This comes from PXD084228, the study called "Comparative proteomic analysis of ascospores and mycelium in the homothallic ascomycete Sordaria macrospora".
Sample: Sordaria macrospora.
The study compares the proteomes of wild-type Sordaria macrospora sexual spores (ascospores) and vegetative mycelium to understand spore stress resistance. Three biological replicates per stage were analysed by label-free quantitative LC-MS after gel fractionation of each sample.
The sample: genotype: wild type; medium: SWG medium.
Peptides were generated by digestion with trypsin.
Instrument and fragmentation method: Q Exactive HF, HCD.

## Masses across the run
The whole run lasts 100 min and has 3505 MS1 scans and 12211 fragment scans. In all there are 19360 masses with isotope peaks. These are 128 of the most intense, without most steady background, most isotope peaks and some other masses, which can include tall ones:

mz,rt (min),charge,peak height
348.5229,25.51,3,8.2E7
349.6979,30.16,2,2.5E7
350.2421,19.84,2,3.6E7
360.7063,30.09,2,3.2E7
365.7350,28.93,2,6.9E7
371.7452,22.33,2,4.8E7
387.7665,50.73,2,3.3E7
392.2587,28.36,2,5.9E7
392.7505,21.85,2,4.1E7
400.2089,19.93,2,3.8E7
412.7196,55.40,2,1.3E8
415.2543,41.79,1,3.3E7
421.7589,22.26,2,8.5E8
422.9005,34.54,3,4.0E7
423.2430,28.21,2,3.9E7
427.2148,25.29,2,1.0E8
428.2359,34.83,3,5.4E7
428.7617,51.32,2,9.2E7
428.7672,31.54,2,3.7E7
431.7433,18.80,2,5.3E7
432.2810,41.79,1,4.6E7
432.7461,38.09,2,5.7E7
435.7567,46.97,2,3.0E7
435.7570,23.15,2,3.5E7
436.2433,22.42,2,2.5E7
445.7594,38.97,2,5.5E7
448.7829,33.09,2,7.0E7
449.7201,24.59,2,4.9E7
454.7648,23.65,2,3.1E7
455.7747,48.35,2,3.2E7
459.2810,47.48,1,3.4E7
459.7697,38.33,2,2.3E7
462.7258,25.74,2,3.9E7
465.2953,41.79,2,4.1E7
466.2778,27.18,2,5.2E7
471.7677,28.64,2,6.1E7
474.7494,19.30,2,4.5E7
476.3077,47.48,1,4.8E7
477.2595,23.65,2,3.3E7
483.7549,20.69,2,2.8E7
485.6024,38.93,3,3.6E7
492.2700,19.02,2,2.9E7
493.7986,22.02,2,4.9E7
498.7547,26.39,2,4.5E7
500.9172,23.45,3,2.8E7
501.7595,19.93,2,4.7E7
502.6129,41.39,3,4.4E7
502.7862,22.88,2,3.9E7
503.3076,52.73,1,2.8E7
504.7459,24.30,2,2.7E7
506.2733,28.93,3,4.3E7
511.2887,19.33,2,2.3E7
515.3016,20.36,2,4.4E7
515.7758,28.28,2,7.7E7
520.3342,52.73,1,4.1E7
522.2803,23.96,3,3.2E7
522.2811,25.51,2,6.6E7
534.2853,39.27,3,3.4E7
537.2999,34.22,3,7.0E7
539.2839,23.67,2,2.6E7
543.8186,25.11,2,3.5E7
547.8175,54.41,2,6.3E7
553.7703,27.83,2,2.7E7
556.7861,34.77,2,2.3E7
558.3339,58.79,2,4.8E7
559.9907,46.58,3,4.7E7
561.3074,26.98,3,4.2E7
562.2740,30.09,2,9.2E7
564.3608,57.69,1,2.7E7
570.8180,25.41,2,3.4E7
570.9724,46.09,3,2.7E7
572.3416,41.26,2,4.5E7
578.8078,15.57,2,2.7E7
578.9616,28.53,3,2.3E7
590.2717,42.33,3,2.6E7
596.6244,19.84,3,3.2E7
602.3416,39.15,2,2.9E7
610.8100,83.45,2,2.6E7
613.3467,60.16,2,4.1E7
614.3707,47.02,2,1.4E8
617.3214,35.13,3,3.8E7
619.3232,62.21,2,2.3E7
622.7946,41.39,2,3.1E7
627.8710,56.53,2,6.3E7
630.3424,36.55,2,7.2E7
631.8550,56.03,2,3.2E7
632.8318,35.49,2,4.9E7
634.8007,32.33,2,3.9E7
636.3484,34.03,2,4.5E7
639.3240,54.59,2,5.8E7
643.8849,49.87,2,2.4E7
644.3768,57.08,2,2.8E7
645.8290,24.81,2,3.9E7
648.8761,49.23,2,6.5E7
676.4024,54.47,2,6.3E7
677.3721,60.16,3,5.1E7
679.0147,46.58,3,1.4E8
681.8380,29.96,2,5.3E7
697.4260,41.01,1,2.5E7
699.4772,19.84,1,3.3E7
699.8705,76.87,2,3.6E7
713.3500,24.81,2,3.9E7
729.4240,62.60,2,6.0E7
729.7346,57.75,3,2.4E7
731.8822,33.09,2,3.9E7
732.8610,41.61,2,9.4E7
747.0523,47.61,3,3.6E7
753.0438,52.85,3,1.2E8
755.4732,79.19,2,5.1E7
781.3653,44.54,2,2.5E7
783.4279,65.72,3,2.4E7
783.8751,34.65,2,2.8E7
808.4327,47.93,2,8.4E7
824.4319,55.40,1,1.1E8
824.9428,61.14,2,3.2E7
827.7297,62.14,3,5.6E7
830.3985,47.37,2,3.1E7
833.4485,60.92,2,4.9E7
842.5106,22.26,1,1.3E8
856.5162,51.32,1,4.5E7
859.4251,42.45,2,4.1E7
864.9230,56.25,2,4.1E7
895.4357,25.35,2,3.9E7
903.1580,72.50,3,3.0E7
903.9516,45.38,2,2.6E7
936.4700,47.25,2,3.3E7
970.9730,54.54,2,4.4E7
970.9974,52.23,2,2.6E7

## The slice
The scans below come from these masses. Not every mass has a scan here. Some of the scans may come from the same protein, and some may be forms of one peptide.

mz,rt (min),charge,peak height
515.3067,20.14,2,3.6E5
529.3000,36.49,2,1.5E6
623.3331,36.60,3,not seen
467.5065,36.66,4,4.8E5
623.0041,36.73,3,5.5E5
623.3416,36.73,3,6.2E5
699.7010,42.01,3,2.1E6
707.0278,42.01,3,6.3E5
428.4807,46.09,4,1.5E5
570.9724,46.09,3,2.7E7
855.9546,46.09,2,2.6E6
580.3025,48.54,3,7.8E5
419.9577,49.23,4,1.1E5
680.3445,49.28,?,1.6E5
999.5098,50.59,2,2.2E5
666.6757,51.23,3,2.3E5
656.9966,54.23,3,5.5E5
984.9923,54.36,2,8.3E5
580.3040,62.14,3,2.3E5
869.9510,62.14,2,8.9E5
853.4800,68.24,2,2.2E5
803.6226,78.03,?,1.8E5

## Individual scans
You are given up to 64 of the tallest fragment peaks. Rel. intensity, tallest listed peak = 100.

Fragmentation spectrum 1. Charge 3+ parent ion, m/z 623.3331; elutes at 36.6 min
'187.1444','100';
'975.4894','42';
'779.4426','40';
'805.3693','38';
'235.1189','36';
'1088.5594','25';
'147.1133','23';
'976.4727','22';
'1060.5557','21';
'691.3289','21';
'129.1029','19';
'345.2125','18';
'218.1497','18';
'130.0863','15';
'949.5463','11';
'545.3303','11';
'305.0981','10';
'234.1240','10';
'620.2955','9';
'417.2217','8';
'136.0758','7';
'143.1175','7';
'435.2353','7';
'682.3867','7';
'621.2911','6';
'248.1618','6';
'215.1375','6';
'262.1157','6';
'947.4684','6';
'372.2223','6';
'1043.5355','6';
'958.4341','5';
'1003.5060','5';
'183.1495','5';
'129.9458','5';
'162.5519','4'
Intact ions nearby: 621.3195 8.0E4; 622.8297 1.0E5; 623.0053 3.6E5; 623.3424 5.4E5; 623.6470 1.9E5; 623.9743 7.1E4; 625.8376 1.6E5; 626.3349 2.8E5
Suggested sequence: RGYWGANLGLPHSLPTK selected as M+1
Estimated confidence: high, 90%
Protein: Small ribosomal subunit protein uS5 (SMACR_07419, A0A8S8ZMB3)
Marked peaks:
- 129.1029: y1-H2O
- 130.0863: y1-NH3
- 136.0758: Y immonium
- 147.1133: y1
- 235.1189: PH internal
- 248.1618: y2
- 345.2125: y3
- 435.2353: LPHS internal
- 545.3303: y5
- 620.2955: b5
- 682.3867: y6
- 691.3289: b6
- 779.4426: y7
- 805.3693: b7
- 949.5463: y9
- 975.4894: b9
- 1088.5594: b10

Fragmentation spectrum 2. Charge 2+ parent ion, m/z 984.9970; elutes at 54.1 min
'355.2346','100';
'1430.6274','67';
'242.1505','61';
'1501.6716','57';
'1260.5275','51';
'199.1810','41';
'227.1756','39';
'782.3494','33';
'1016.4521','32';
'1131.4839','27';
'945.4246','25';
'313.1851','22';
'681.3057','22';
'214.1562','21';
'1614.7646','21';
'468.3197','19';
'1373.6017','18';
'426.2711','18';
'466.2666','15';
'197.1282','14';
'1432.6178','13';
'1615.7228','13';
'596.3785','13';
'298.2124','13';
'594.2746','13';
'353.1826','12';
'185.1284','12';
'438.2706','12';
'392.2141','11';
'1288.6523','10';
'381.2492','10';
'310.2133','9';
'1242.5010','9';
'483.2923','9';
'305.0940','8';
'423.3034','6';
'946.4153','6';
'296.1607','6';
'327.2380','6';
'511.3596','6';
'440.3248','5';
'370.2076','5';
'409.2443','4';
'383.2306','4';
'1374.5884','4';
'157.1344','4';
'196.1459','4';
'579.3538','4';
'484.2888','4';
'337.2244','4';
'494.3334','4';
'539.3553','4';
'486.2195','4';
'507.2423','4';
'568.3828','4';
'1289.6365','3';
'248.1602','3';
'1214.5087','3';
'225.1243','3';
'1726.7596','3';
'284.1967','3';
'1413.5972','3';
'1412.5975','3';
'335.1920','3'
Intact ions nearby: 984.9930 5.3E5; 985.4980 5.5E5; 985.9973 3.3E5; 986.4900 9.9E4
Suggested sequence: LLQLAGIEDAYTSSS(fo)GSTK
Estimated confidence: high, 85%
Close rivals: LLQLAGIEDAYTSS(fo)SGSTK, very low, 5%
Too few site-determining ions to place the modification firmly.
Protein: Small ribosomal subunit protein uS5 (SMACR_07419, A0A8S8ZMB3)
Marked peaks (first sequence):
- 157.1344: LA-CO internal
- 185.1284: LA internal
- 199.1810: a2
- 214.1562: LQ-CO internal
- 227.1756: b2
- 242.1505: LQ internal
- 248.1602: y2
- 313.1851: QLA internal
- 327.2380: a3
- 335.1920: y3
- 337.2244: b3-H2O
- 355.2346: b3
- 370.2076: QLAG internal
- 392.2141: y4
- 426.2711: LQLA internal
- 440.3248: a4
- 468.3197: b4
- 507.2423: y5
- 511.3596: a5
- 539.3553: b5
- 568.3828: a6
- 579.3538: b6-NH3
- 594.2746: y6
- 596.3785: b6
- 681.3057: y7
- 782.3494: y8
- 945.4246: y9
- 1016.4521: y10
- 1131.4839: y11
- 1242.5010: y12-H2O
- 1260.5275: y12
- 1373.6017: y13
- 1413.5972: y14-NH3
- 1430.6274: y14
- 1501.6716: y15
- 1614.7646: y16

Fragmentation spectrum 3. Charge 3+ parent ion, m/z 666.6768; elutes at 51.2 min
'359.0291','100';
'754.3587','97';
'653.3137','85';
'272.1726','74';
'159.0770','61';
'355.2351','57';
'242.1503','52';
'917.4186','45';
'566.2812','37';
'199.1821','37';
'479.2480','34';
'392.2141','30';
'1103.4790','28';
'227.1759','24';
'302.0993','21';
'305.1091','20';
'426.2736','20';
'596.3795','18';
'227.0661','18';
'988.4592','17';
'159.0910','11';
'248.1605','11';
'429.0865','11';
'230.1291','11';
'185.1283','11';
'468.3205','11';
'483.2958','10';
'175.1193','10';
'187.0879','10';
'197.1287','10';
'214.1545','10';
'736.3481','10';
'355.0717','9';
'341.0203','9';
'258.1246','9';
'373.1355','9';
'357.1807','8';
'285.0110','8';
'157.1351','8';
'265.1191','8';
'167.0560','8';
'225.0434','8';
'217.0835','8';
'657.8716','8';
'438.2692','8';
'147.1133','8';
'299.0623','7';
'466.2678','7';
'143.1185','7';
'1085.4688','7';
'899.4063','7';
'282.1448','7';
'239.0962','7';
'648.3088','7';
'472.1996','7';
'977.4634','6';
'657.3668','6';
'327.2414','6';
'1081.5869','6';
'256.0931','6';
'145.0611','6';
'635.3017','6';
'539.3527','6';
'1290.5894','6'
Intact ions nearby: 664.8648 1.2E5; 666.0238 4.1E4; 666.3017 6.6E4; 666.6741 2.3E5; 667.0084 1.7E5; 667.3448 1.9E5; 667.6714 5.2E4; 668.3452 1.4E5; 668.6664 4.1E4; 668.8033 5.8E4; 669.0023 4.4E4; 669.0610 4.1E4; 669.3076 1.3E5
Suggested sequence: none found

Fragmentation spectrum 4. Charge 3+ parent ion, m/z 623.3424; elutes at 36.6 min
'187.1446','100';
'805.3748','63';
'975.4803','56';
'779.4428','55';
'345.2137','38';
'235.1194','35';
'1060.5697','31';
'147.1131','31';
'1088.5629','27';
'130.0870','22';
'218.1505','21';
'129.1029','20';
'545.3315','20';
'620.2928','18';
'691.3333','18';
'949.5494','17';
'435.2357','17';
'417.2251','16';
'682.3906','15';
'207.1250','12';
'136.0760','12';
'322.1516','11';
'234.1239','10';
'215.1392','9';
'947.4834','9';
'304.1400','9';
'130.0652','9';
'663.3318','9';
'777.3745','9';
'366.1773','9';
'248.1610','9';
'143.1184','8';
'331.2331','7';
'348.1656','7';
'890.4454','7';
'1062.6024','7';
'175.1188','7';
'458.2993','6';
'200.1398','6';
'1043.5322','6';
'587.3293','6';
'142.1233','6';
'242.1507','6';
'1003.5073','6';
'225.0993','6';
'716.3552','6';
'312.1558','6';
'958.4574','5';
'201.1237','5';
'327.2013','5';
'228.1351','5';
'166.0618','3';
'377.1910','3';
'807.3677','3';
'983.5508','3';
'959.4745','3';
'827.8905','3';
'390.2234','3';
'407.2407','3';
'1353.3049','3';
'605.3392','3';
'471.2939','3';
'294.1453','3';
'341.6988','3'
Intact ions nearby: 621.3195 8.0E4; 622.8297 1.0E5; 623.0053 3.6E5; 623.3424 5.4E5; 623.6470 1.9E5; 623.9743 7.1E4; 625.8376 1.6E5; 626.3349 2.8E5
Suggested sequence: RGYWGANLGLPHSLPTK selected as M+1
Estimated confidence: very high, 99%
Protein: Small ribosomal subunit protein uS5 (SMACR_07419, A0A8S8ZMB3)
Marked peaks:
- 129.1029: y1-H2O
- 130.0870: y1-NH3
- 136.0760: Y immonium
- 147.1131: y1
- 200.1398: NL-CO internal
- 201.1237: SL internal
- 207.1250: PH-CO internal
- 225.0993: HS internal
- 228.1351: NL internal
- 235.1194: PH internal
- 248.1610: y2
- 304.1400: PHS-H2O internal
- 322.1516: PHS internal
- 327.2013: y3-H2O
- 341.6988: y6^2
- 345.2137: y3
- 377.1910: b3
- 390.2234: y7^2
- 435.2357: LPHS internal
- 458.2993: y4
- 545.3315: y5
- 620.2928: b5
- 682.3906: y6
- 691.3333: b6
- 779.4428: y7
- 805.3748: b7
- 947.4834: a9
- 949.5494: y9
- 958.4574: b9-NH3
- 975.4803: b9
- 1060.5697: a10
- 1088.5629: b10

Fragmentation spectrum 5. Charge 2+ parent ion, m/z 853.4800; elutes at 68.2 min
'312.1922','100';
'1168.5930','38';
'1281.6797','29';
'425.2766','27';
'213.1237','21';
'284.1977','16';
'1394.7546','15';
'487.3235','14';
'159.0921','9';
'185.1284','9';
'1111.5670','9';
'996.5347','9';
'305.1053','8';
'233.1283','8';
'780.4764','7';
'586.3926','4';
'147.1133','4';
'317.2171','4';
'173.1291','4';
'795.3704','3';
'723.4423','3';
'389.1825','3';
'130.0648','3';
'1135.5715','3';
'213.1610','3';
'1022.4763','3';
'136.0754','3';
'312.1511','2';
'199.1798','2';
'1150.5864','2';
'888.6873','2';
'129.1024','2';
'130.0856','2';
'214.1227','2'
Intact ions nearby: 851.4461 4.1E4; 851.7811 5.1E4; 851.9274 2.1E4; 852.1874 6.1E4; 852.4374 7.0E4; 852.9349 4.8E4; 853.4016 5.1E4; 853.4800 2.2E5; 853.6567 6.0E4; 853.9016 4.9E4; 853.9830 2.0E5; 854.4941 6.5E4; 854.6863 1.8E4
Suggested sequence: (fo)-AIVIIGDSEGHVGLGIK
Estimated confidence: high, 85%
Protein: Small ribosomal subunit protein uS5 (SMACR_07419, A0A8S8ZMB3)
Marked peaks:
- 129.1024: y1-H2O
- 130.0856: y1-NH3
- 147.1133: y1
- 185.1284: a2
- 213.1237: b2
- 213.1610: IV internal
- 284.1977: a3
- 312.1922: b3
- 317.2171: y3
- 425.2766: b4
- 487.3235: y5
- 586.3926: y6
- 723.4423: y7
- 780.4764: y8
- 996.5347: y10
- 1111.5670: y11
- 1150.5864: y12-H2O
- 1168.5930: y12
- 1281.6797: y13
- 1394.7546: y14

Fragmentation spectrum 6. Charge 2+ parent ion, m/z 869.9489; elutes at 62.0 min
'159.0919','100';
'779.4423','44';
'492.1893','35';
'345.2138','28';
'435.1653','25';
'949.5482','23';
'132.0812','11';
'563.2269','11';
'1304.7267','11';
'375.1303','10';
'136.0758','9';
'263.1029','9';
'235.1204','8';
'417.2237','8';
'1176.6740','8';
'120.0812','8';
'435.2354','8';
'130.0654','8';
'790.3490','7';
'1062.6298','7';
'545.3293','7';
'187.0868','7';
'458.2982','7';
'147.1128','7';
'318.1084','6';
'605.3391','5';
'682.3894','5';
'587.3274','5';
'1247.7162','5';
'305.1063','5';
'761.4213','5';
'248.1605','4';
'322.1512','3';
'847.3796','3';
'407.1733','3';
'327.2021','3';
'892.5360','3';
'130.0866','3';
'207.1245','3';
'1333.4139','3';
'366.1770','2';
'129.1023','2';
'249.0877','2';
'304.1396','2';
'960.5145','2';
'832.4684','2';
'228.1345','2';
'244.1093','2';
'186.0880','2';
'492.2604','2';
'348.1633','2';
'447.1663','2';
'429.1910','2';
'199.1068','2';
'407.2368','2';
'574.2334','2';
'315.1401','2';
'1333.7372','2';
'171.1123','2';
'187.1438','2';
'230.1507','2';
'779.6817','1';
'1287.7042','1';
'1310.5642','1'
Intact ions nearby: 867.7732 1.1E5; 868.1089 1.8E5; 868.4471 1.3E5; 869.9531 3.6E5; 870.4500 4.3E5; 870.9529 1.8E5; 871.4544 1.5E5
Suggested sequence: (fo)-GYWGANLGLPHSLPTK
Estimated confidence: high, 90%
Protein: Small ribosomal subunit protein uS5 (SMACR_07419, A0A8S8ZMB3)
Marked peaks:
- 129.1023: y1-H2O
- 130.0866: y1-NH3
- 136.0758: Y immonium
- 147.1128: y1
- 159.0919: W immonium
- 171.1123: LG internal
- 186.0880: AN internal
- 199.1068: PT internal
- 207.1245: PH-CO internal
- 228.1345: NL internal
- 230.1507: y2-H2O
- 235.1204: PH internal
- 244.1093: WG internal
- 248.1605: y2
- 249.0877: b2
- 304.1396: PHS-H2O internal
- 322.1512: PHS internal
- 327.2021: y3-H2O
- 345.2138: y3
- 407.1733: a3
- 429.1910: WGAN internal
- 435.1653: b3
- 435.2354: LPHS internal
- 458.2982: y4
- 492.1893: b4
- 545.3293: y5
- 563.2269: b5
- 682.3894: y6
- 779.4423: y7
- 790.3490: b7
- 847.3796: b8
- 892.5360: y8
- 949.5482: y9
- 1062.6298: y10
- 1176.6740: y11
- 1247.7162: y12
- 1287.7042: y13-NH3
- 1304.7267: y13

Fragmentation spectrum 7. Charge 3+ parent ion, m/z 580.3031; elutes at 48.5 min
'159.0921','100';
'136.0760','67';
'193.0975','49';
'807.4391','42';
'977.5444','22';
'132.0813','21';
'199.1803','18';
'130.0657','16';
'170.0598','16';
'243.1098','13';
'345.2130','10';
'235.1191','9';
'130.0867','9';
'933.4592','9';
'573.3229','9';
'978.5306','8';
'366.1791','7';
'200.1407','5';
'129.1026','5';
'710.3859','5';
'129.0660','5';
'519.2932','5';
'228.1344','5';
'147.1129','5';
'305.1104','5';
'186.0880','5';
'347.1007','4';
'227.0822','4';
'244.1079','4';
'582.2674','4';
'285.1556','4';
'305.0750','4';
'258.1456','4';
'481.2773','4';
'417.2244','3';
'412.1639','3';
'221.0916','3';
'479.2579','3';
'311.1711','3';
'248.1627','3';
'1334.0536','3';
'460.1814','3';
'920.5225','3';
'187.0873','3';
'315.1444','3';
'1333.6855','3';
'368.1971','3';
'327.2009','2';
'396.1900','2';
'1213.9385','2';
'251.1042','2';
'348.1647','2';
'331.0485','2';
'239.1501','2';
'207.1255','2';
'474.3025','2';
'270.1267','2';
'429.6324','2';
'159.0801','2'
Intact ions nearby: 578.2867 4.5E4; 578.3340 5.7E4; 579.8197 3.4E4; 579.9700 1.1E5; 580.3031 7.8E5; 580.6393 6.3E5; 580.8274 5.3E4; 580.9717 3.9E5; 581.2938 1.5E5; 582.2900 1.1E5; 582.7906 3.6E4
The same neutral mass as scan 6, in a different charge state, but 13 min earlier. A modification may sit on another residue here, which would move the fragments between the two sites. Recurring here: scan 6's y1, y2 and y3.
Suggested sequence: GYWGANLGLPHS(fo)LPTK
Estimated confidence: high, 85%
Protein: Small ribosomal subunit protein uS5 (SMACR_07419, A0A8S8ZMB3)
Marked peaks:
- 129.0660: GA internal
- 129.1026: y1-H2O
- 130.0867: y1-NH3
- 136.0760: Y immonium
- 147.1129: y1
- 159.0921: W immonium
- 186.0880: AN internal
- 193.0975: a2
- 200.1407: NL-CO internal
- 207.1255: PH-CO internal
- 221.0916: b2
- 228.1344: NL internal
- 235.1191: PH internal
- 243.1098: GAN internal
- 244.1079: WG internal
- 248.1627: y2
- 285.1556: NLG internal
- 315.1444: WGA internal
- 327.2009: y3-H2O
- 345.2130: y3
- 348.1647: HS(fo)L-H2O internal
- 366.1791: HS(fo)L internal
- 573.3229: y5
- 710.3859: y6
- 807.4391: y7
- 920.5225: y8
- 977.5444: y9

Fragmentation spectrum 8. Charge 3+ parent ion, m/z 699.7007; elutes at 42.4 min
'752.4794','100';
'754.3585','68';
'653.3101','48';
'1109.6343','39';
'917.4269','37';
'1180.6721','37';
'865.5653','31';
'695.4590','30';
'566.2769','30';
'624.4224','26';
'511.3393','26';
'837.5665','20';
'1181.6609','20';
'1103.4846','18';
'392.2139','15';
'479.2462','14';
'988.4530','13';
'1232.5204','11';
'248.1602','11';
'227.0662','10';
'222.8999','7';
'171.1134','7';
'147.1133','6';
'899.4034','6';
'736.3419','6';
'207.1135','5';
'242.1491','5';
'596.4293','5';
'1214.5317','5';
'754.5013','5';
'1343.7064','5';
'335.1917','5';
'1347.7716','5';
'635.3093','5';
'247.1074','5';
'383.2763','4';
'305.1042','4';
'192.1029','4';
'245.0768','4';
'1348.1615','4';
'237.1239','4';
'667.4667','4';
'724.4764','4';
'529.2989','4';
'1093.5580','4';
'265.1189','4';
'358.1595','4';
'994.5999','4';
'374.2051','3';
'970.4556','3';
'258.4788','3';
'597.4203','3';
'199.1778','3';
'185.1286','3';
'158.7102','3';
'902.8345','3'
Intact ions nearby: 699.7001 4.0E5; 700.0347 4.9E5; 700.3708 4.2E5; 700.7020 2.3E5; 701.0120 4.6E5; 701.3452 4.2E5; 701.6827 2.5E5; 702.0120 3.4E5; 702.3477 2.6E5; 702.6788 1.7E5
Relative to scan 2, the neutral mass is about 128.10 Da heavier. Recurring here: that scan's y2, y3 and y4.
Suggested sequence: RLLQLAGIEDAYTSSSGSTK
Estimated confidence: very high, 99%
Protein: Small ribosomal subunit protein uS5 (SMACR_07419, A0A8S8ZMB3)
Marked peaks:
- 147.1133: y1
- 171.1134: GI internal
- 185.1286: LA internal
- 227.0662: ED-H2O internal
- 237.1239: YT-CO internal
- 242.1491: LQ internal
- 245.0768: ED internal
- 247.1074: YT-H2O internal
- 248.1602: y2
- 265.1189: YT internal
- 335.1917: y3
- 358.1595: IED internal
- 374.2051: y4-H2O
- 383.2763: b3
- 392.2139: y4
- 479.2462: y5
- 511.3393: b4
- 566.2769: y6
- 624.4224: b5
- 635.3093: y7-H2O
- 653.3101: y7
- 695.4590: b6
- 736.3419: y8-H2O
- 752.4794: b7
- 754.3585: y8
- 837.5665: a8
- 865.5653: b8
- 899.4034: y9-H2O
- 917.4269: y9
- 970.4556: y10-H2O
- 988.4530: y10
- 994.5999: b9
- 1103.4846: y11
- 1109.6343: b10
- 1180.6721: b11
- 1214.5317: y12-H2O
- 1232.5204: y12

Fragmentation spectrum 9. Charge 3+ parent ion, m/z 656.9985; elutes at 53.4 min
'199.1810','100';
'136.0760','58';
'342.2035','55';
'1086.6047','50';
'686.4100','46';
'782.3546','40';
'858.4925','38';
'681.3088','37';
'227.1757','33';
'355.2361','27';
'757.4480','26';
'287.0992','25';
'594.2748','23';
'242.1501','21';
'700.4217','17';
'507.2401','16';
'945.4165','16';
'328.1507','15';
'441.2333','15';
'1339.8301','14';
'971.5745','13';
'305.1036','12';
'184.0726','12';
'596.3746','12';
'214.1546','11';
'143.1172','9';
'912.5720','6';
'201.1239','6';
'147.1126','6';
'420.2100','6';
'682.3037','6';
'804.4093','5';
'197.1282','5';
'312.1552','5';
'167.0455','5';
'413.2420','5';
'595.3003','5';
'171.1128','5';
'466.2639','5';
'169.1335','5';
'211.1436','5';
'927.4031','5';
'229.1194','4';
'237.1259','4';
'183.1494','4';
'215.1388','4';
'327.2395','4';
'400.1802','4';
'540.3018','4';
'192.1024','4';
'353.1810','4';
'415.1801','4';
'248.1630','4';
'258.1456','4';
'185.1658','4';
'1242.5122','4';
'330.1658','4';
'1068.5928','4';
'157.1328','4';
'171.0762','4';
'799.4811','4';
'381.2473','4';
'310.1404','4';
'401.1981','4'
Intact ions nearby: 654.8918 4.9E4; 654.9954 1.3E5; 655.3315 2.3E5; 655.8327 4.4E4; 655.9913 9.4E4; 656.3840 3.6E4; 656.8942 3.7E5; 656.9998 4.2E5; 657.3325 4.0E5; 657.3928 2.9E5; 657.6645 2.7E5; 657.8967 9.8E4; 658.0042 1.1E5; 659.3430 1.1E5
The same neutral mass as scan 2, at another charge. A modification may sit on another residue here, which would move the fragments between the two sites. Recurring here: scan 2's b3, b6, y2, y5, y6, y7, y8 and y9.
Suggested sequence: LLQLAGIEDAYTSSSGS(fo)TK
Estimated confidence: moderate, 70%
Close rivals: LLQLAGIEDAYTSSSGST(fo)K, very low, 15%
Too few site-determining ions to place the modification firmly.
Protein: Small ribosomal subunit protein uS5 (SMACR_07419, A0A8S8ZMB3)
Marked peaks (first sequence):
- 136.0760: Y immonium
- 143.1172: GI-CO internal
- 147.1126: y1
- 171.1128: GI internal
- 199.1810: a2
- 214.1546: LQ-CO internal
- 227.1757: b2
- 242.1501: LQ internal
- 248.1630: y2
- 327.2395: a3
- 355.2361: b3
- 415.1801: GIED internal
- 420.2100: y4
- 507.2401: y5
- 594.2748: y6
- 596.3746: b6
- 681.3088: y7
- 782.3546: y8
- 927.4031: y9-H2O
- 945.4165: y9
- 1242.5122: y12-H2O

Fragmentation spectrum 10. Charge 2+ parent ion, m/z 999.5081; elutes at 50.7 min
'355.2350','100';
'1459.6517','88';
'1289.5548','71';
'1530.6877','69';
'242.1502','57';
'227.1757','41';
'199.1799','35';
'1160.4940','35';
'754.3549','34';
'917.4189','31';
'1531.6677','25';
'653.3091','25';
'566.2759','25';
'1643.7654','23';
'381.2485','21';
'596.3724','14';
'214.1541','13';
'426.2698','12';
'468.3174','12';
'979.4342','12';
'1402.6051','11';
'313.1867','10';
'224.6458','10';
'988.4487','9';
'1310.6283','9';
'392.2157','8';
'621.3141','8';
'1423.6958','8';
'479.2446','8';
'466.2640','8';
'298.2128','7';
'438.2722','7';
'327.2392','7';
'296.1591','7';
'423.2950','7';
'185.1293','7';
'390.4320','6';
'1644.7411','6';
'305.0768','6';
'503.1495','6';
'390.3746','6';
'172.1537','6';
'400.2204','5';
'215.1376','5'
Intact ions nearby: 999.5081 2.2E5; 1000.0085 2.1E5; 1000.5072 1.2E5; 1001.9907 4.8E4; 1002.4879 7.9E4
Compared with scan 2, the neutral mass is about 29.02 Da heavier. Shared peaks include scan 2's b2, b3, b4, b6 and y4. Moved by the same mass: scan 2's y11 to 1160.4940, y12 to 1289.5548, y14 to 1459.6517, y15 to 1530.6877, y16 to 1643.7654.
Suggested sequence: LLQLAGIED(cam)AYTSSSGSTK
Estimated confidence: high, 85%
Protein: Small ribosomal subunit protein uS5 (SMACR_07419, A0A8S8ZMB3)
Marked peaks:
- 185.1293: LA internal
- 199.1799: a2
- 214.1541: LQ-CO internal
- 227.1757: b2
- 242.1502: LQ internal
- 313.1867: QLA internal
- 327.2392: a3
- 355.2350: b3
- 392.2157: y4
- 426.2698: LQLA internal
- 468.3174: b4
- 479.2446: y5
- 566.2759: y6
- 596.3724: b6
- 653.3091: y7
- 754.3549: y8
- 917.4189: y9
- 988.4487: y10
- 1160.4940: y11
- 1289.5548: y12
- 1459.6517: y14
- 1530.6877: y15
- 1643.7654: y16

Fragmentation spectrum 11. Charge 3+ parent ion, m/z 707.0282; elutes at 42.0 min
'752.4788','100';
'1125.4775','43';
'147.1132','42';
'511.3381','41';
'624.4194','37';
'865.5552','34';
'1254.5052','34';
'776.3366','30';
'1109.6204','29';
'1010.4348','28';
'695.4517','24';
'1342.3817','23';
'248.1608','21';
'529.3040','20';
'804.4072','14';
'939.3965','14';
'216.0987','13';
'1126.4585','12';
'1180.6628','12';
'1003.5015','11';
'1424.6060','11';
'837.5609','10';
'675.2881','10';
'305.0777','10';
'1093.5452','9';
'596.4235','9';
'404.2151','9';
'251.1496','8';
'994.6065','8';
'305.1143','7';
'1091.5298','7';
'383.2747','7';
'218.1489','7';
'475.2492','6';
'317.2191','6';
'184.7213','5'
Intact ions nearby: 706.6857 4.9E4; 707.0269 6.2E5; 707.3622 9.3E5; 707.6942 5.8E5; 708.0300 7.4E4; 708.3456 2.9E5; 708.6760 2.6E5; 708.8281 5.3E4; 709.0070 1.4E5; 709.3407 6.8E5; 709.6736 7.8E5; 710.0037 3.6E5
Suggested sequence: no confident match

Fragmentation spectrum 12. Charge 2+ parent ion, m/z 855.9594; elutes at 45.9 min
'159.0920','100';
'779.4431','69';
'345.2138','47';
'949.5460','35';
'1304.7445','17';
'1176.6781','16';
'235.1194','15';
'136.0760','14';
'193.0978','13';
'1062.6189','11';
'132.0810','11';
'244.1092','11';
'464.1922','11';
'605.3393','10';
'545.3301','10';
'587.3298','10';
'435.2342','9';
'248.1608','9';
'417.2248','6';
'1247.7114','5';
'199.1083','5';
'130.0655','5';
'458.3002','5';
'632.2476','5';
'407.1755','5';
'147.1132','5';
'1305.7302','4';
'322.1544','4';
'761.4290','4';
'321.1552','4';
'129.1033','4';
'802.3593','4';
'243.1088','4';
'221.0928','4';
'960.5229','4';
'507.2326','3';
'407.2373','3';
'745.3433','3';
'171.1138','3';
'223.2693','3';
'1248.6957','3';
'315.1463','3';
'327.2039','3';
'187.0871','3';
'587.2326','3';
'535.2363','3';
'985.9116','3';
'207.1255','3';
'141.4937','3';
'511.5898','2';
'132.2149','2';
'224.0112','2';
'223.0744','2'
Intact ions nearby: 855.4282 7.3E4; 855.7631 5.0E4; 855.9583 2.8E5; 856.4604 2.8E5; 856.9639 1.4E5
Relative to scan 6, the neutral mass is about 27.98 Da lighter. Recurring here: scan 6's y4, y5, y7, y9, y10, y11, y12 and y13. Shifted by that mass: scan 6's b3 to 407.1755, b5 to 535.2363.
Suggested sequence: GYWGANLGLPHSLPTK
Estimated confidence: high, 90%
Protein: Small ribosomal subunit protein uS5 (SMACR_07419, A0A8S8ZMB3)
Marked peaks:
- 129.1033: y1-H2O
- 136.0760: Y immonium
- 147.1132: y1
- 159.0920: W immonium
- 171.1138: LG internal
- 193.0978: a2
- 199.1083: PT internal
- 207.1255: PH-CO internal
- 221.0928: b2
- 235.1194: PH internal
- 243.1088: GAN internal
- 244.1092: WG internal
- 248.1608: y2
- 315.1463: WGA internal
- 322.1544: PHS internal
- 327.2039: y3-H2O
- 345.2138: y3
- 407.1755: b3
- 435.2342: LPHS internal
- 458.3002: y4
- 464.1922: b4
- 507.2326: a5
- 535.2363: b5
- 545.3301: y5
- 632.2476: b6-NH3
- 761.4290: y7-H2O
- 779.4431: y7
- 802.3593: b8-NH3
- 949.5460: y9
- 1062.6189: y10
- 1176.6781: y11
- 1247.7114: y12
- 1304.7445: y13

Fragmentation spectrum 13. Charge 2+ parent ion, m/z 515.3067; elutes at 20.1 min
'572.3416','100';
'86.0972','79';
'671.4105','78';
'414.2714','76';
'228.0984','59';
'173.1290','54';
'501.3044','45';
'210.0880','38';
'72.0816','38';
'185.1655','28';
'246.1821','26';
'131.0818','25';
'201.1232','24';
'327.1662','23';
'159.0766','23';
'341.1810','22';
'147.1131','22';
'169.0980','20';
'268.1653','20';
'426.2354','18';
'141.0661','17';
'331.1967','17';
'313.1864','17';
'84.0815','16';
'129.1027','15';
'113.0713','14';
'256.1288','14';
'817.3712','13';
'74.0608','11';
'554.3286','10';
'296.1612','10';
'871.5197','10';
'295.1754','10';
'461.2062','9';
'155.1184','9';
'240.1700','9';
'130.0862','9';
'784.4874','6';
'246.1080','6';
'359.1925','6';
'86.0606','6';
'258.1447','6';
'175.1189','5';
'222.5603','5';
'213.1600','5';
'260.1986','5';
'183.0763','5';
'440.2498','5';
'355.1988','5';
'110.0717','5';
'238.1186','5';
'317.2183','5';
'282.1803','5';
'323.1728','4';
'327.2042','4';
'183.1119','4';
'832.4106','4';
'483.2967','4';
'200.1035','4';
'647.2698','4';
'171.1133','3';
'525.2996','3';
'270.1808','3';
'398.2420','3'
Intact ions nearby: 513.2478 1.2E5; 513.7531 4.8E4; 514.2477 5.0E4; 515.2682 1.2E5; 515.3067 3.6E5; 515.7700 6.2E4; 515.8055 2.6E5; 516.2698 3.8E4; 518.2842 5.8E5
Suggested sequence: GTSLVASPAVK
Estimated confidence: high, 90%
Protein: Small ribosomal subunit protein uS5 (SMACR_07419, A0A8S8ZMB3)
Marked peaks:
- 72.0816: V immonium
- 74.0608: T immonium
- 84.0815: K-NH3 immonium
- 86.0972: L/I immonium
- 129.1027: y1-H2O
- 130.0862: y1-NH3
- 131.0818: a2
- 141.0661: b2-H2O
- 147.1131: y1
- 159.0766: b2
- 169.0980: PA internal
- 171.1133: VA internal
- 173.1290: SL-CO internal
- 183.1119: SL-H2O internal
- 185.1655: LV-CO internal
- 201.1232: SL internal
- 213.1600: LV internal
- 228.0984: b3-H2O
- 238.1186: ASP-H2O internal
- 246.1080: b3
- 246.1821: y2
- 256.1288: ASP internal
- 258.1447: VAS internal
- 268.1653: PAV internal
- 317.2183: y3
- 327.1662: ASPA internal
- 327.2042: y7-H2O^2
- 331.1967: a4
- 341.1810: b4-H2O
- 355.1988: VASP internal
- 359.1925: b4
- 414.2714: y4
- 440.2498: b5-H2O
- 483.2967: y5-H2O
- 501.3044: y5
- 554.3286: y6-H2O
- 572.3416: y6
- 671.4105: y7
- 784.4874: y8
- 871.5197: y9

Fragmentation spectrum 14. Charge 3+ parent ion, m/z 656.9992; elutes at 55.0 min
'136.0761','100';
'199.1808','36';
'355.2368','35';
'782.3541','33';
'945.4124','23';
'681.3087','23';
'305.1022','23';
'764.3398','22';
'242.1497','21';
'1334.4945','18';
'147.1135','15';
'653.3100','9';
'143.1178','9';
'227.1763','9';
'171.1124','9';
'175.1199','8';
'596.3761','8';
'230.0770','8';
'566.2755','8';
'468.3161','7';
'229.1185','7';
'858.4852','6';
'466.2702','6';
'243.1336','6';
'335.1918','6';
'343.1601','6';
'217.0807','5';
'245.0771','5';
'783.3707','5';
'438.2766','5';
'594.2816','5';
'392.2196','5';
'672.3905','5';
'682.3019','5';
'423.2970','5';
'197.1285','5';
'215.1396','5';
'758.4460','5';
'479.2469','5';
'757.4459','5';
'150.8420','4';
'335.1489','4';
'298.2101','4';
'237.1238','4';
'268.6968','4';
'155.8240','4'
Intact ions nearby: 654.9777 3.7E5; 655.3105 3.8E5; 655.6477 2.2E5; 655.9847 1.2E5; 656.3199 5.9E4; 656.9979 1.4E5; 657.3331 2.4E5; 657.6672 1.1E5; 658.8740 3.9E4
Same neutral mass as scan 2, at another charge. A modification may sit on another residue here, which would move the fragments between the two sites. The peaks in common include that scan's b3, b4, b6, y3, y4, y7, y8 and y9.
Suggested sequence: LLQLAGIEDAYTS(fo)SSGSTK
Estimated confidence: low, 55%
Close rivals: LLQLAGIEDAYTSS(fo)SGSTK, very low, 30%; LLQLAGIEDAYT(fo)SSSGSTK, very low, 5%
Too few site-determining ions to place the modification firmly.
Protein: Small ribosomal subunit protein uS5 (SMACR_07419, A0A8S8ZMB3)
Marked peaks (first sequence):
- 136.0761: Y immonium
- 143.1178: GI-CO internal
- 147.1135: y1
- 171.1124: GI internal
- 199.1808: a2
- 215.1396: IE-CO internal
- 217.0807: TS(fo) internal
- 227.1763: b2
- 242.1497: LQ internal
- 243.1336: IE internal
- 245.0771: ED internal
- 335.1918: y3
- 355.2368: b3
- 392.2196: y4
- 468.3161: b4
- 479.2469: y5
- 566.2755: y6
- 596.3761: b6
- 681.3087: y7
- 764.3398: y8-H2O
- 782.3541: y8
- 945.4124: y9

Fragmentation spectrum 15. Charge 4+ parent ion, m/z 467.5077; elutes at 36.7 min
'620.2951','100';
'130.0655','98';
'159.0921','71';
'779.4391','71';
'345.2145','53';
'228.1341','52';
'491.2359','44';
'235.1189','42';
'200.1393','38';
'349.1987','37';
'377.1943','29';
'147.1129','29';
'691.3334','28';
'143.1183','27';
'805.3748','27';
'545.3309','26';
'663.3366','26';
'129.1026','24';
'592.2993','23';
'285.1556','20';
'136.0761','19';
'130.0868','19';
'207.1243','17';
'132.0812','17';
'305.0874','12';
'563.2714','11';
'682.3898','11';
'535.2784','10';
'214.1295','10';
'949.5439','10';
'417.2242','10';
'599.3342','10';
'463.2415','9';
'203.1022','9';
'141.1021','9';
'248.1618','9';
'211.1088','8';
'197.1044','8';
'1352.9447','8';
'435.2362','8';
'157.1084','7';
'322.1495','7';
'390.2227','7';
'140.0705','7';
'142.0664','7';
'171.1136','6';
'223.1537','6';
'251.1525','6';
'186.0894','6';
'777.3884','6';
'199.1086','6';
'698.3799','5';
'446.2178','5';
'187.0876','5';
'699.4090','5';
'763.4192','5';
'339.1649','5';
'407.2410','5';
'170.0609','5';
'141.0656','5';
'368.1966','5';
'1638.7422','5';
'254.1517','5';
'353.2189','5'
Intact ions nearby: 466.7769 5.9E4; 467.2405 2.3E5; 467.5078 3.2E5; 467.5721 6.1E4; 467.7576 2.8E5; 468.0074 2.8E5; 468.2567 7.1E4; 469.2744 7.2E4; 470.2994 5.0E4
Relative to scan 12, this peptide measures about 156.10 Da heavier. Shared peaks include that scan's y1, y2, y3, y5, y7 and y9. Moved by the same mass: scan 12's b2 to 377.1943 (b3 here), b3 to 563.2714 (b4 here), b4 to 620.2951 (b5 here), b5 to 691.3334 (b6 here).
Suggested sequence: RGYWGANLGLPHSLPTK
Estimated confidence: very high, 99%
Protein: Small ribosomal subunit protein uS5 (SMACR_07419, A0A8S8ZMB3)
Marked peaks:
- 129.1026: y1-H2O
- 130.0868: y1-NH3
- 136.0761: Y immonium
- 143.1183: LG-CO internal
- 147.1129: y1
- 159.0921: W immonium
- 171.1136: LG internal
- 186.0894: AN internal
- 197.1044: b2-NH3
- 199.1086: PT internal
- 207.1243: PH-CO internal
- 214.1295: b2
- 228.1341: y6^3
- 235.1189: PH internal
- 248.1618: y2
- 285.1556: NLG internal
- 322.1495: PHS internal
- 345.2145: y3
- 349.1987: a3
- 377.1943: b3
- 390.2227: y7^2
- 435.2362: LPHS internal
- 463.2415: precursor-NH3^4
- 535.2784: a4
- 545.3309: y5
- 563.2714: b4
- 592.2993: a5
- 620.2951: b5
- 663.3366: a6
- 682.3898: y6
- 691.3334: b6
- 779.4391: y7
- 805.3748: b7
- 949.5439: y9

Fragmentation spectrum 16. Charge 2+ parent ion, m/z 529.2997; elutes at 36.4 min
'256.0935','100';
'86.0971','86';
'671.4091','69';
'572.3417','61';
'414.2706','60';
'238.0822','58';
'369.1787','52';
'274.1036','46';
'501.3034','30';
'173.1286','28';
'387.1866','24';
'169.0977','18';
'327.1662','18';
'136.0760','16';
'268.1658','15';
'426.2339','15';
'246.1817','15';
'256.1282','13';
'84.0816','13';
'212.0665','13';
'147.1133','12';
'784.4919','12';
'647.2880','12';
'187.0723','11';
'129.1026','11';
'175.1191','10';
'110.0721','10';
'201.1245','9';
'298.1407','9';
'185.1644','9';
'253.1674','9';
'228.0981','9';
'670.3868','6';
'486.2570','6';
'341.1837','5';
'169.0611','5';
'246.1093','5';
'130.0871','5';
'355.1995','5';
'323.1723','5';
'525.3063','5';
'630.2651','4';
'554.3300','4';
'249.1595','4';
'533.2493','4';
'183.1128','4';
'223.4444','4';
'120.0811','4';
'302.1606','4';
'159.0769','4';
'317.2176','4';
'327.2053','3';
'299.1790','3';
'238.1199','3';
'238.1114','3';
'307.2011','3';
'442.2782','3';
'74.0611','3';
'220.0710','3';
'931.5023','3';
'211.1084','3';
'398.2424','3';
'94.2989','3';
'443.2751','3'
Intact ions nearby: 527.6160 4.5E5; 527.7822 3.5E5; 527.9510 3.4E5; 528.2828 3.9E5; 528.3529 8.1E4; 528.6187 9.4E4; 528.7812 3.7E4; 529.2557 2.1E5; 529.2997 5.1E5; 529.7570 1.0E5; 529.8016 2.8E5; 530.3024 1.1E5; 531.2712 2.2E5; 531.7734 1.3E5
Against scan 13, the neutral mass is about 27.99 Da heavier. The peaks in common include that scan's y1, y2, y3, y4, y5, y6, y7 and y8. Shifted by that mass: scan 13's b4 to 387.1866.
Suggested sequence: (fo)-GTSLVASPAVK
Estimated confidence: high, 90%
Protein: Small ribosomal subunit protein uS5 (SMACR_07419, A0A8S8ZMB3)
Marked peaks:
- 74.0611: T immonium
- 84.0816: K-NH3 immonium
- 86.0971: L/I immonium
- 129.1026: y1-H2O
- 130.0871: y1-NH3
- 147.1133: y1
- 159.0769: a2
- 169.0611: b2-H2O
- 169.0977: PA internal
- 173.1286: SL-CO internal
- 183.1128: SL-H2O internal
- 187.0723: b2
- 201.1245: SL internal
- 238.1199: ASP-H2O internal
- 246.1093: a3
- 246.1817: y2
- 256.0935: b3-H2O
- 256.1282: ASP internal
- 268.1658: PAV internal
- 274.1036: b3
- 317.2176: y3
- 327.1662: ASPA internal
- 327.2053: y7-H2O^2
- 355.1995: VASP internal
- 369.1787: b4-H2O
- 387.1866: b4
- 414.2706: y4
- 486.2570: b5
- 501.3034: y5
- 554.3300: y6-H2O
- 572.3417: y6
- 671.4091: y7
- 784.4919: y8

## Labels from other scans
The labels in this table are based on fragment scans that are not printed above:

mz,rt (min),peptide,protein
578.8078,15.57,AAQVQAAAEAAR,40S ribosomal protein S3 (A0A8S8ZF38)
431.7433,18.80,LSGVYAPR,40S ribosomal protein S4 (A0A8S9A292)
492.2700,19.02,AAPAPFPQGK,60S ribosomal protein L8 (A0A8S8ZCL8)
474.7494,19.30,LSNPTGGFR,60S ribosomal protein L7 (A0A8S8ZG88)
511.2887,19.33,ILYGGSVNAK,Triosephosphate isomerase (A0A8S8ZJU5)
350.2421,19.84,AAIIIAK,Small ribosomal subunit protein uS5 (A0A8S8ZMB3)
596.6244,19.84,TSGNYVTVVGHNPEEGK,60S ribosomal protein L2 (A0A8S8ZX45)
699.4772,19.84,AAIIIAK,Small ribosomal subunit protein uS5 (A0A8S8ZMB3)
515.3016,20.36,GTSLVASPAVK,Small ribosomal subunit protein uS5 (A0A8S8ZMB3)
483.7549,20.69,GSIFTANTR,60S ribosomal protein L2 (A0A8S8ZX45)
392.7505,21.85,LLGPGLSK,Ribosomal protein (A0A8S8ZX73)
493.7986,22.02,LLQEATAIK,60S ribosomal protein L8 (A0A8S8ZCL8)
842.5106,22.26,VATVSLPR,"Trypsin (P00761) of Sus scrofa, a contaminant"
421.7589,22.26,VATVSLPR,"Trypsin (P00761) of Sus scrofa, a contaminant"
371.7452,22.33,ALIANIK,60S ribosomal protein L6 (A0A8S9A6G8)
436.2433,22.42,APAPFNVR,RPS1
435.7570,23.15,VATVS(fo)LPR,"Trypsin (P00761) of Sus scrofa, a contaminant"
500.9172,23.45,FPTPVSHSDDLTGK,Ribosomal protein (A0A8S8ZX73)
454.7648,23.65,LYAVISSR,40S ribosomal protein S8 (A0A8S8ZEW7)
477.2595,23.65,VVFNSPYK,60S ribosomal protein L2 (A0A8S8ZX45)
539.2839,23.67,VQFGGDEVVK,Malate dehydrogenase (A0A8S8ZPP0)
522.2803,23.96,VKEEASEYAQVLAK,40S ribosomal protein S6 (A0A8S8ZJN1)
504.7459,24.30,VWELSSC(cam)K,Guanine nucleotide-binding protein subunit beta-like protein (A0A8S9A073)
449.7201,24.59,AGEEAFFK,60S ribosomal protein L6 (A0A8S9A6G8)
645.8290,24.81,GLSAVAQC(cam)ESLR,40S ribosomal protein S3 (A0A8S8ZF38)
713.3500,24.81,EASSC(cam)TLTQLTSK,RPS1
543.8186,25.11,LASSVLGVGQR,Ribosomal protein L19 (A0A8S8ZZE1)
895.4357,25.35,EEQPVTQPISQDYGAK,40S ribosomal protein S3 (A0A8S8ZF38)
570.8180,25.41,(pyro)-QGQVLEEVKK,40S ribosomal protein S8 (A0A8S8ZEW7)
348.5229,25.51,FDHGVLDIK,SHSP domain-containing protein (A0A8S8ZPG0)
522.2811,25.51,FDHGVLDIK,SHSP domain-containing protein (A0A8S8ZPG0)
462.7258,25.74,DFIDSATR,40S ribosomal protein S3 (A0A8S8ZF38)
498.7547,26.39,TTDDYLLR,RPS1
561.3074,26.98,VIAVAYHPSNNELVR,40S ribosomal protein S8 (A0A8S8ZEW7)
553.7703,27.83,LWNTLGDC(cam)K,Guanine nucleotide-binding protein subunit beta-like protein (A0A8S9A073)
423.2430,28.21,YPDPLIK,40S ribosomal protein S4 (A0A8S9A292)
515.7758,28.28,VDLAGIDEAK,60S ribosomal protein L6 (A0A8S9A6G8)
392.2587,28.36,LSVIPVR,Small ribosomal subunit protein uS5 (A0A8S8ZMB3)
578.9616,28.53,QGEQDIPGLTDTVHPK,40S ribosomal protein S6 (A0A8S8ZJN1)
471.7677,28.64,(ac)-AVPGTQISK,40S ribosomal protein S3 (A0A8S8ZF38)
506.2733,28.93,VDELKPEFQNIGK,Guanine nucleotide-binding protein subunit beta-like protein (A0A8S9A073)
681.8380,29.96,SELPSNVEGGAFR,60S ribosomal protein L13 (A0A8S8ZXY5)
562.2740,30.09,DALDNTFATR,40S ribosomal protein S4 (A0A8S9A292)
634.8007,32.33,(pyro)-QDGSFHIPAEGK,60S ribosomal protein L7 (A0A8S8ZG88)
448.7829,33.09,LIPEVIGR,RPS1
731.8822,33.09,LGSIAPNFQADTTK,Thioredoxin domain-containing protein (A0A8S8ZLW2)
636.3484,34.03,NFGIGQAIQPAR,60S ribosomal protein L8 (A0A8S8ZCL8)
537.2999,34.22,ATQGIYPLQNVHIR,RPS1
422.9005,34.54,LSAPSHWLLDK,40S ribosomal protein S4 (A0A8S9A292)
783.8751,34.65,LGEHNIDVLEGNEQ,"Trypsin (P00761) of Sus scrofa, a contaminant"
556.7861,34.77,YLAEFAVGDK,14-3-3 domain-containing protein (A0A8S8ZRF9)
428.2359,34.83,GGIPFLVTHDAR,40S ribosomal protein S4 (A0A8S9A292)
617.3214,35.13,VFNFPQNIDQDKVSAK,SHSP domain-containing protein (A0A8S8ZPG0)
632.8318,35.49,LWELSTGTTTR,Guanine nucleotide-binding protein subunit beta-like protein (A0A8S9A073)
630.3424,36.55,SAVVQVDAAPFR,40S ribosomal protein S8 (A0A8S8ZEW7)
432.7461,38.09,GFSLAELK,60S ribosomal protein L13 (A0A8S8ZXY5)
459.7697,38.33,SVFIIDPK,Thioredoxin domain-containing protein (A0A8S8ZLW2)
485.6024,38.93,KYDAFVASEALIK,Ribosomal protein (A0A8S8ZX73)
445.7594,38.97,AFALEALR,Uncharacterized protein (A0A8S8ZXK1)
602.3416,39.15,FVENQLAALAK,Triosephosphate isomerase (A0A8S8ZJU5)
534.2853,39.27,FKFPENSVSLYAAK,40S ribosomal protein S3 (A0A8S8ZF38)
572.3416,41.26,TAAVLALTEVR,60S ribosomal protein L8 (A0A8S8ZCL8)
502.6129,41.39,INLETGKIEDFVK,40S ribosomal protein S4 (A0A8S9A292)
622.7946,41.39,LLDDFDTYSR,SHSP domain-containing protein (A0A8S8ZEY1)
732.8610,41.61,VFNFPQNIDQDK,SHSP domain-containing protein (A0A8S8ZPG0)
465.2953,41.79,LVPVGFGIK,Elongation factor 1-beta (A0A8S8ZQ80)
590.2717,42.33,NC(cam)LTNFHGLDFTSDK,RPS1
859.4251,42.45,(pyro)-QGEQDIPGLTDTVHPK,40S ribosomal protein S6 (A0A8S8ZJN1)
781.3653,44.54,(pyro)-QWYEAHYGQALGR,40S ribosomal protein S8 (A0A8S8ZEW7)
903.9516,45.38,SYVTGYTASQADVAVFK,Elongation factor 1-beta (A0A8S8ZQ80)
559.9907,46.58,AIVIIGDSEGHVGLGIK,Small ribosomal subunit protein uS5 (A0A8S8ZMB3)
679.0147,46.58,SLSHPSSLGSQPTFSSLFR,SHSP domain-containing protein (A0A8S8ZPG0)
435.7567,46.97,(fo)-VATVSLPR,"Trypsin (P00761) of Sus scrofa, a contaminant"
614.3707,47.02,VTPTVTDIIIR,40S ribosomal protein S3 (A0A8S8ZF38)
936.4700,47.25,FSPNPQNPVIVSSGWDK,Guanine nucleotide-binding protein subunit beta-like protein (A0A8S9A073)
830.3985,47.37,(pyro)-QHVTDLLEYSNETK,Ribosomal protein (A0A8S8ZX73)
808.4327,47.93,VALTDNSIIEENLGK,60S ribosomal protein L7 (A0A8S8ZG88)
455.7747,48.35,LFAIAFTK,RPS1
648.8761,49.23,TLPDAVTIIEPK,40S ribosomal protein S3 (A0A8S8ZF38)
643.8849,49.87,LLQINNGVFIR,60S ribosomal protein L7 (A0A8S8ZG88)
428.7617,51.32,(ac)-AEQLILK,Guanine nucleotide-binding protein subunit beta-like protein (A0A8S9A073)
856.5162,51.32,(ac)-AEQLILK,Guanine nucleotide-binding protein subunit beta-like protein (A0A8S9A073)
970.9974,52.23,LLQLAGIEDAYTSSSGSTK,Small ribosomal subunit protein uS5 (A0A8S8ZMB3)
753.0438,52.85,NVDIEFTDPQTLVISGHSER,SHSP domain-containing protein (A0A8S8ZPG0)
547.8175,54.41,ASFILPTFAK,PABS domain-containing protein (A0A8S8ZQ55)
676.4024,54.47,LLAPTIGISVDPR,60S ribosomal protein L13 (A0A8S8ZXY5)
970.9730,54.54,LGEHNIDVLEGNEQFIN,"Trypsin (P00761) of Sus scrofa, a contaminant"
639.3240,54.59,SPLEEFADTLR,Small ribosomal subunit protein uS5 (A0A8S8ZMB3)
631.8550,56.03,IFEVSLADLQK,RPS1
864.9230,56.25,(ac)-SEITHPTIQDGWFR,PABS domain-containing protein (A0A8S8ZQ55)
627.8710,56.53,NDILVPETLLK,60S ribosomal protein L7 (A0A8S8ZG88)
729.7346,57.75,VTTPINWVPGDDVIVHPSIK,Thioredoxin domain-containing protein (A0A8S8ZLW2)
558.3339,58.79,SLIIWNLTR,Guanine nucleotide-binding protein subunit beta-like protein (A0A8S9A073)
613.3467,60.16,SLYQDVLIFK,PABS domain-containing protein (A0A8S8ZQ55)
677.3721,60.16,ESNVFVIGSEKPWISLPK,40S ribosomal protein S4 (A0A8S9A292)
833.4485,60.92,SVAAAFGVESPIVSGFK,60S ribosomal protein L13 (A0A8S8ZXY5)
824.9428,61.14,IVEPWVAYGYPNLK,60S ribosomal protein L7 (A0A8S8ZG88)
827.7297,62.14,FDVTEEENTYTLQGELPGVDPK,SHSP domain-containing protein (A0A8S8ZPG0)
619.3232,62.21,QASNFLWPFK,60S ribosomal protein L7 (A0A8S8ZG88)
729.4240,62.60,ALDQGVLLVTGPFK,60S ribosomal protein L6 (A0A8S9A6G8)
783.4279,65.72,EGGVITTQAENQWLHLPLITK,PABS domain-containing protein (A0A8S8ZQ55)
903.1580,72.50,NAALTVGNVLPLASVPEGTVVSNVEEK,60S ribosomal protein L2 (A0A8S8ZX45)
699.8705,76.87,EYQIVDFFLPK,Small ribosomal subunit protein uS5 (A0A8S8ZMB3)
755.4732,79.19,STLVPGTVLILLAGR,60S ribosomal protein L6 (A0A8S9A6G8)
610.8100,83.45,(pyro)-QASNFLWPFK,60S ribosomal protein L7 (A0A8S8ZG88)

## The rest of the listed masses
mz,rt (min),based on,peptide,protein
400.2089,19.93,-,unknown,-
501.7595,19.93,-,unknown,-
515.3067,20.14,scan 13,GTSLVASPAVK,Small ribosomal subunit protein uS5 (A0A8S8ZMB3)
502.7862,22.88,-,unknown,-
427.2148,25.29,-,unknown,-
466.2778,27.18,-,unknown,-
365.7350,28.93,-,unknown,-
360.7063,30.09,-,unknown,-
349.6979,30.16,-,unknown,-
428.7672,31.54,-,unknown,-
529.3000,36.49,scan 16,(fo)-GTSLVASPAVK,Small ribosomal subunit protein uS5 (A0A8S8ZMB3)
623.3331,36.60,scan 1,RGYWGANLGLPHSLPTK selected as M+1,Small ribosomal subunit protein uS5 (A0A8S8ZMB3)
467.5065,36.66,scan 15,RGYWGANLGLPHSLPTK,Small ribosomal subunit protein uS5 (A0A8S8ZMB3)
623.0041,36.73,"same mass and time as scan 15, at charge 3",RGYWGANLGLPHSLPTK,Small ribosomal subunit protein uS5 (A0A8S8ZMB3)
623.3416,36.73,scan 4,RGYWGANLGLPHSLPTK selected as M+1,Small ribosomal subunit protein uS5 (A0A8S8ZMB3)
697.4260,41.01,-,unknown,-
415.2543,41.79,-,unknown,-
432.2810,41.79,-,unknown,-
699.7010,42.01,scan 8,RLLQLAGIEDAYTSSSGSTK,Small ribosomal subunit protein uS5 (A0A8S8ZMB3)
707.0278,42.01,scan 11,unknown,-
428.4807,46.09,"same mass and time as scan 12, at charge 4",GYWGANLGLPHSLPTK,Small ribosomal subunit protein uS5 (A0A8S8ZMB3)
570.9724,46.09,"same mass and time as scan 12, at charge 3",GYWGANLGLPHSLPTK,Small ribosomal subunit protein uS5 (A0A8S8ZMB3)
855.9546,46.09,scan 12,GYWGANLGLPHSLPTK,Small ribosomal subunit protein uS5 (A0A8S8ZMB3)
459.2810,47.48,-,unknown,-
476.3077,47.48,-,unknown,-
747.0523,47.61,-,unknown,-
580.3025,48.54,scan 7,GYWGANLGLPHS(fo)LPTK,Small ribosomal subunit protein uS5 (A0A8S8ZMB3)
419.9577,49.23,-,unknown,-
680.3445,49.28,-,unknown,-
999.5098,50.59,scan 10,LLQLAGIED(cam)AYTSSSGSTK,Small ribosomal subunit protein uS5 (A0A8S8ZMB3)
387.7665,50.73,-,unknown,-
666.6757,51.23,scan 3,unknown,-
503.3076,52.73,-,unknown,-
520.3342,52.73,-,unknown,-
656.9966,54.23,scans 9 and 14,LLQLAGIEDAYTSSSGS(fo)TK (site uncertain),Small ribosomal subunit protein uS5 (A0A8S8ZMB3)
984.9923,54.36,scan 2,LLQLAGIEDAYTSSS(fo)GSTK (site uncertain),Small ribosomal subunit protein uS5 (A0A8S8ZMB3)
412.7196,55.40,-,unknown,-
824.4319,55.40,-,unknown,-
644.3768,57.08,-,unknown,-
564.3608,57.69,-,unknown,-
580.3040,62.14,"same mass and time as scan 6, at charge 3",(fo)-GYWGANLGLPHSLPTK,Small ribosomal subunit protein uS5 (A0A8S8ZMB3)
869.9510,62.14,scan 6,(fo)-GYWGANLGLPHSLPTK,Small ribosomal subunit protein uS5 (A0A8S8ZMB3)
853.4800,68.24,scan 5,(fo)-AIVIIGDSEGHVGLGIK,Small ribosomal subunit protein uS5 (A0A8S8ZMB3)
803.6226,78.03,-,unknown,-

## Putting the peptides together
- Scans 1, 2, 4, 5, 6, 7, 8, 9, 10, 12, 13, 14, 15 and 16: 6 peptides of Small ribosomal subunit protein uS5 (SMACR_07419, A0A8S8ZMB3). These scans cover residues 110-126, 151-167 and 185-215 of its 265 residues.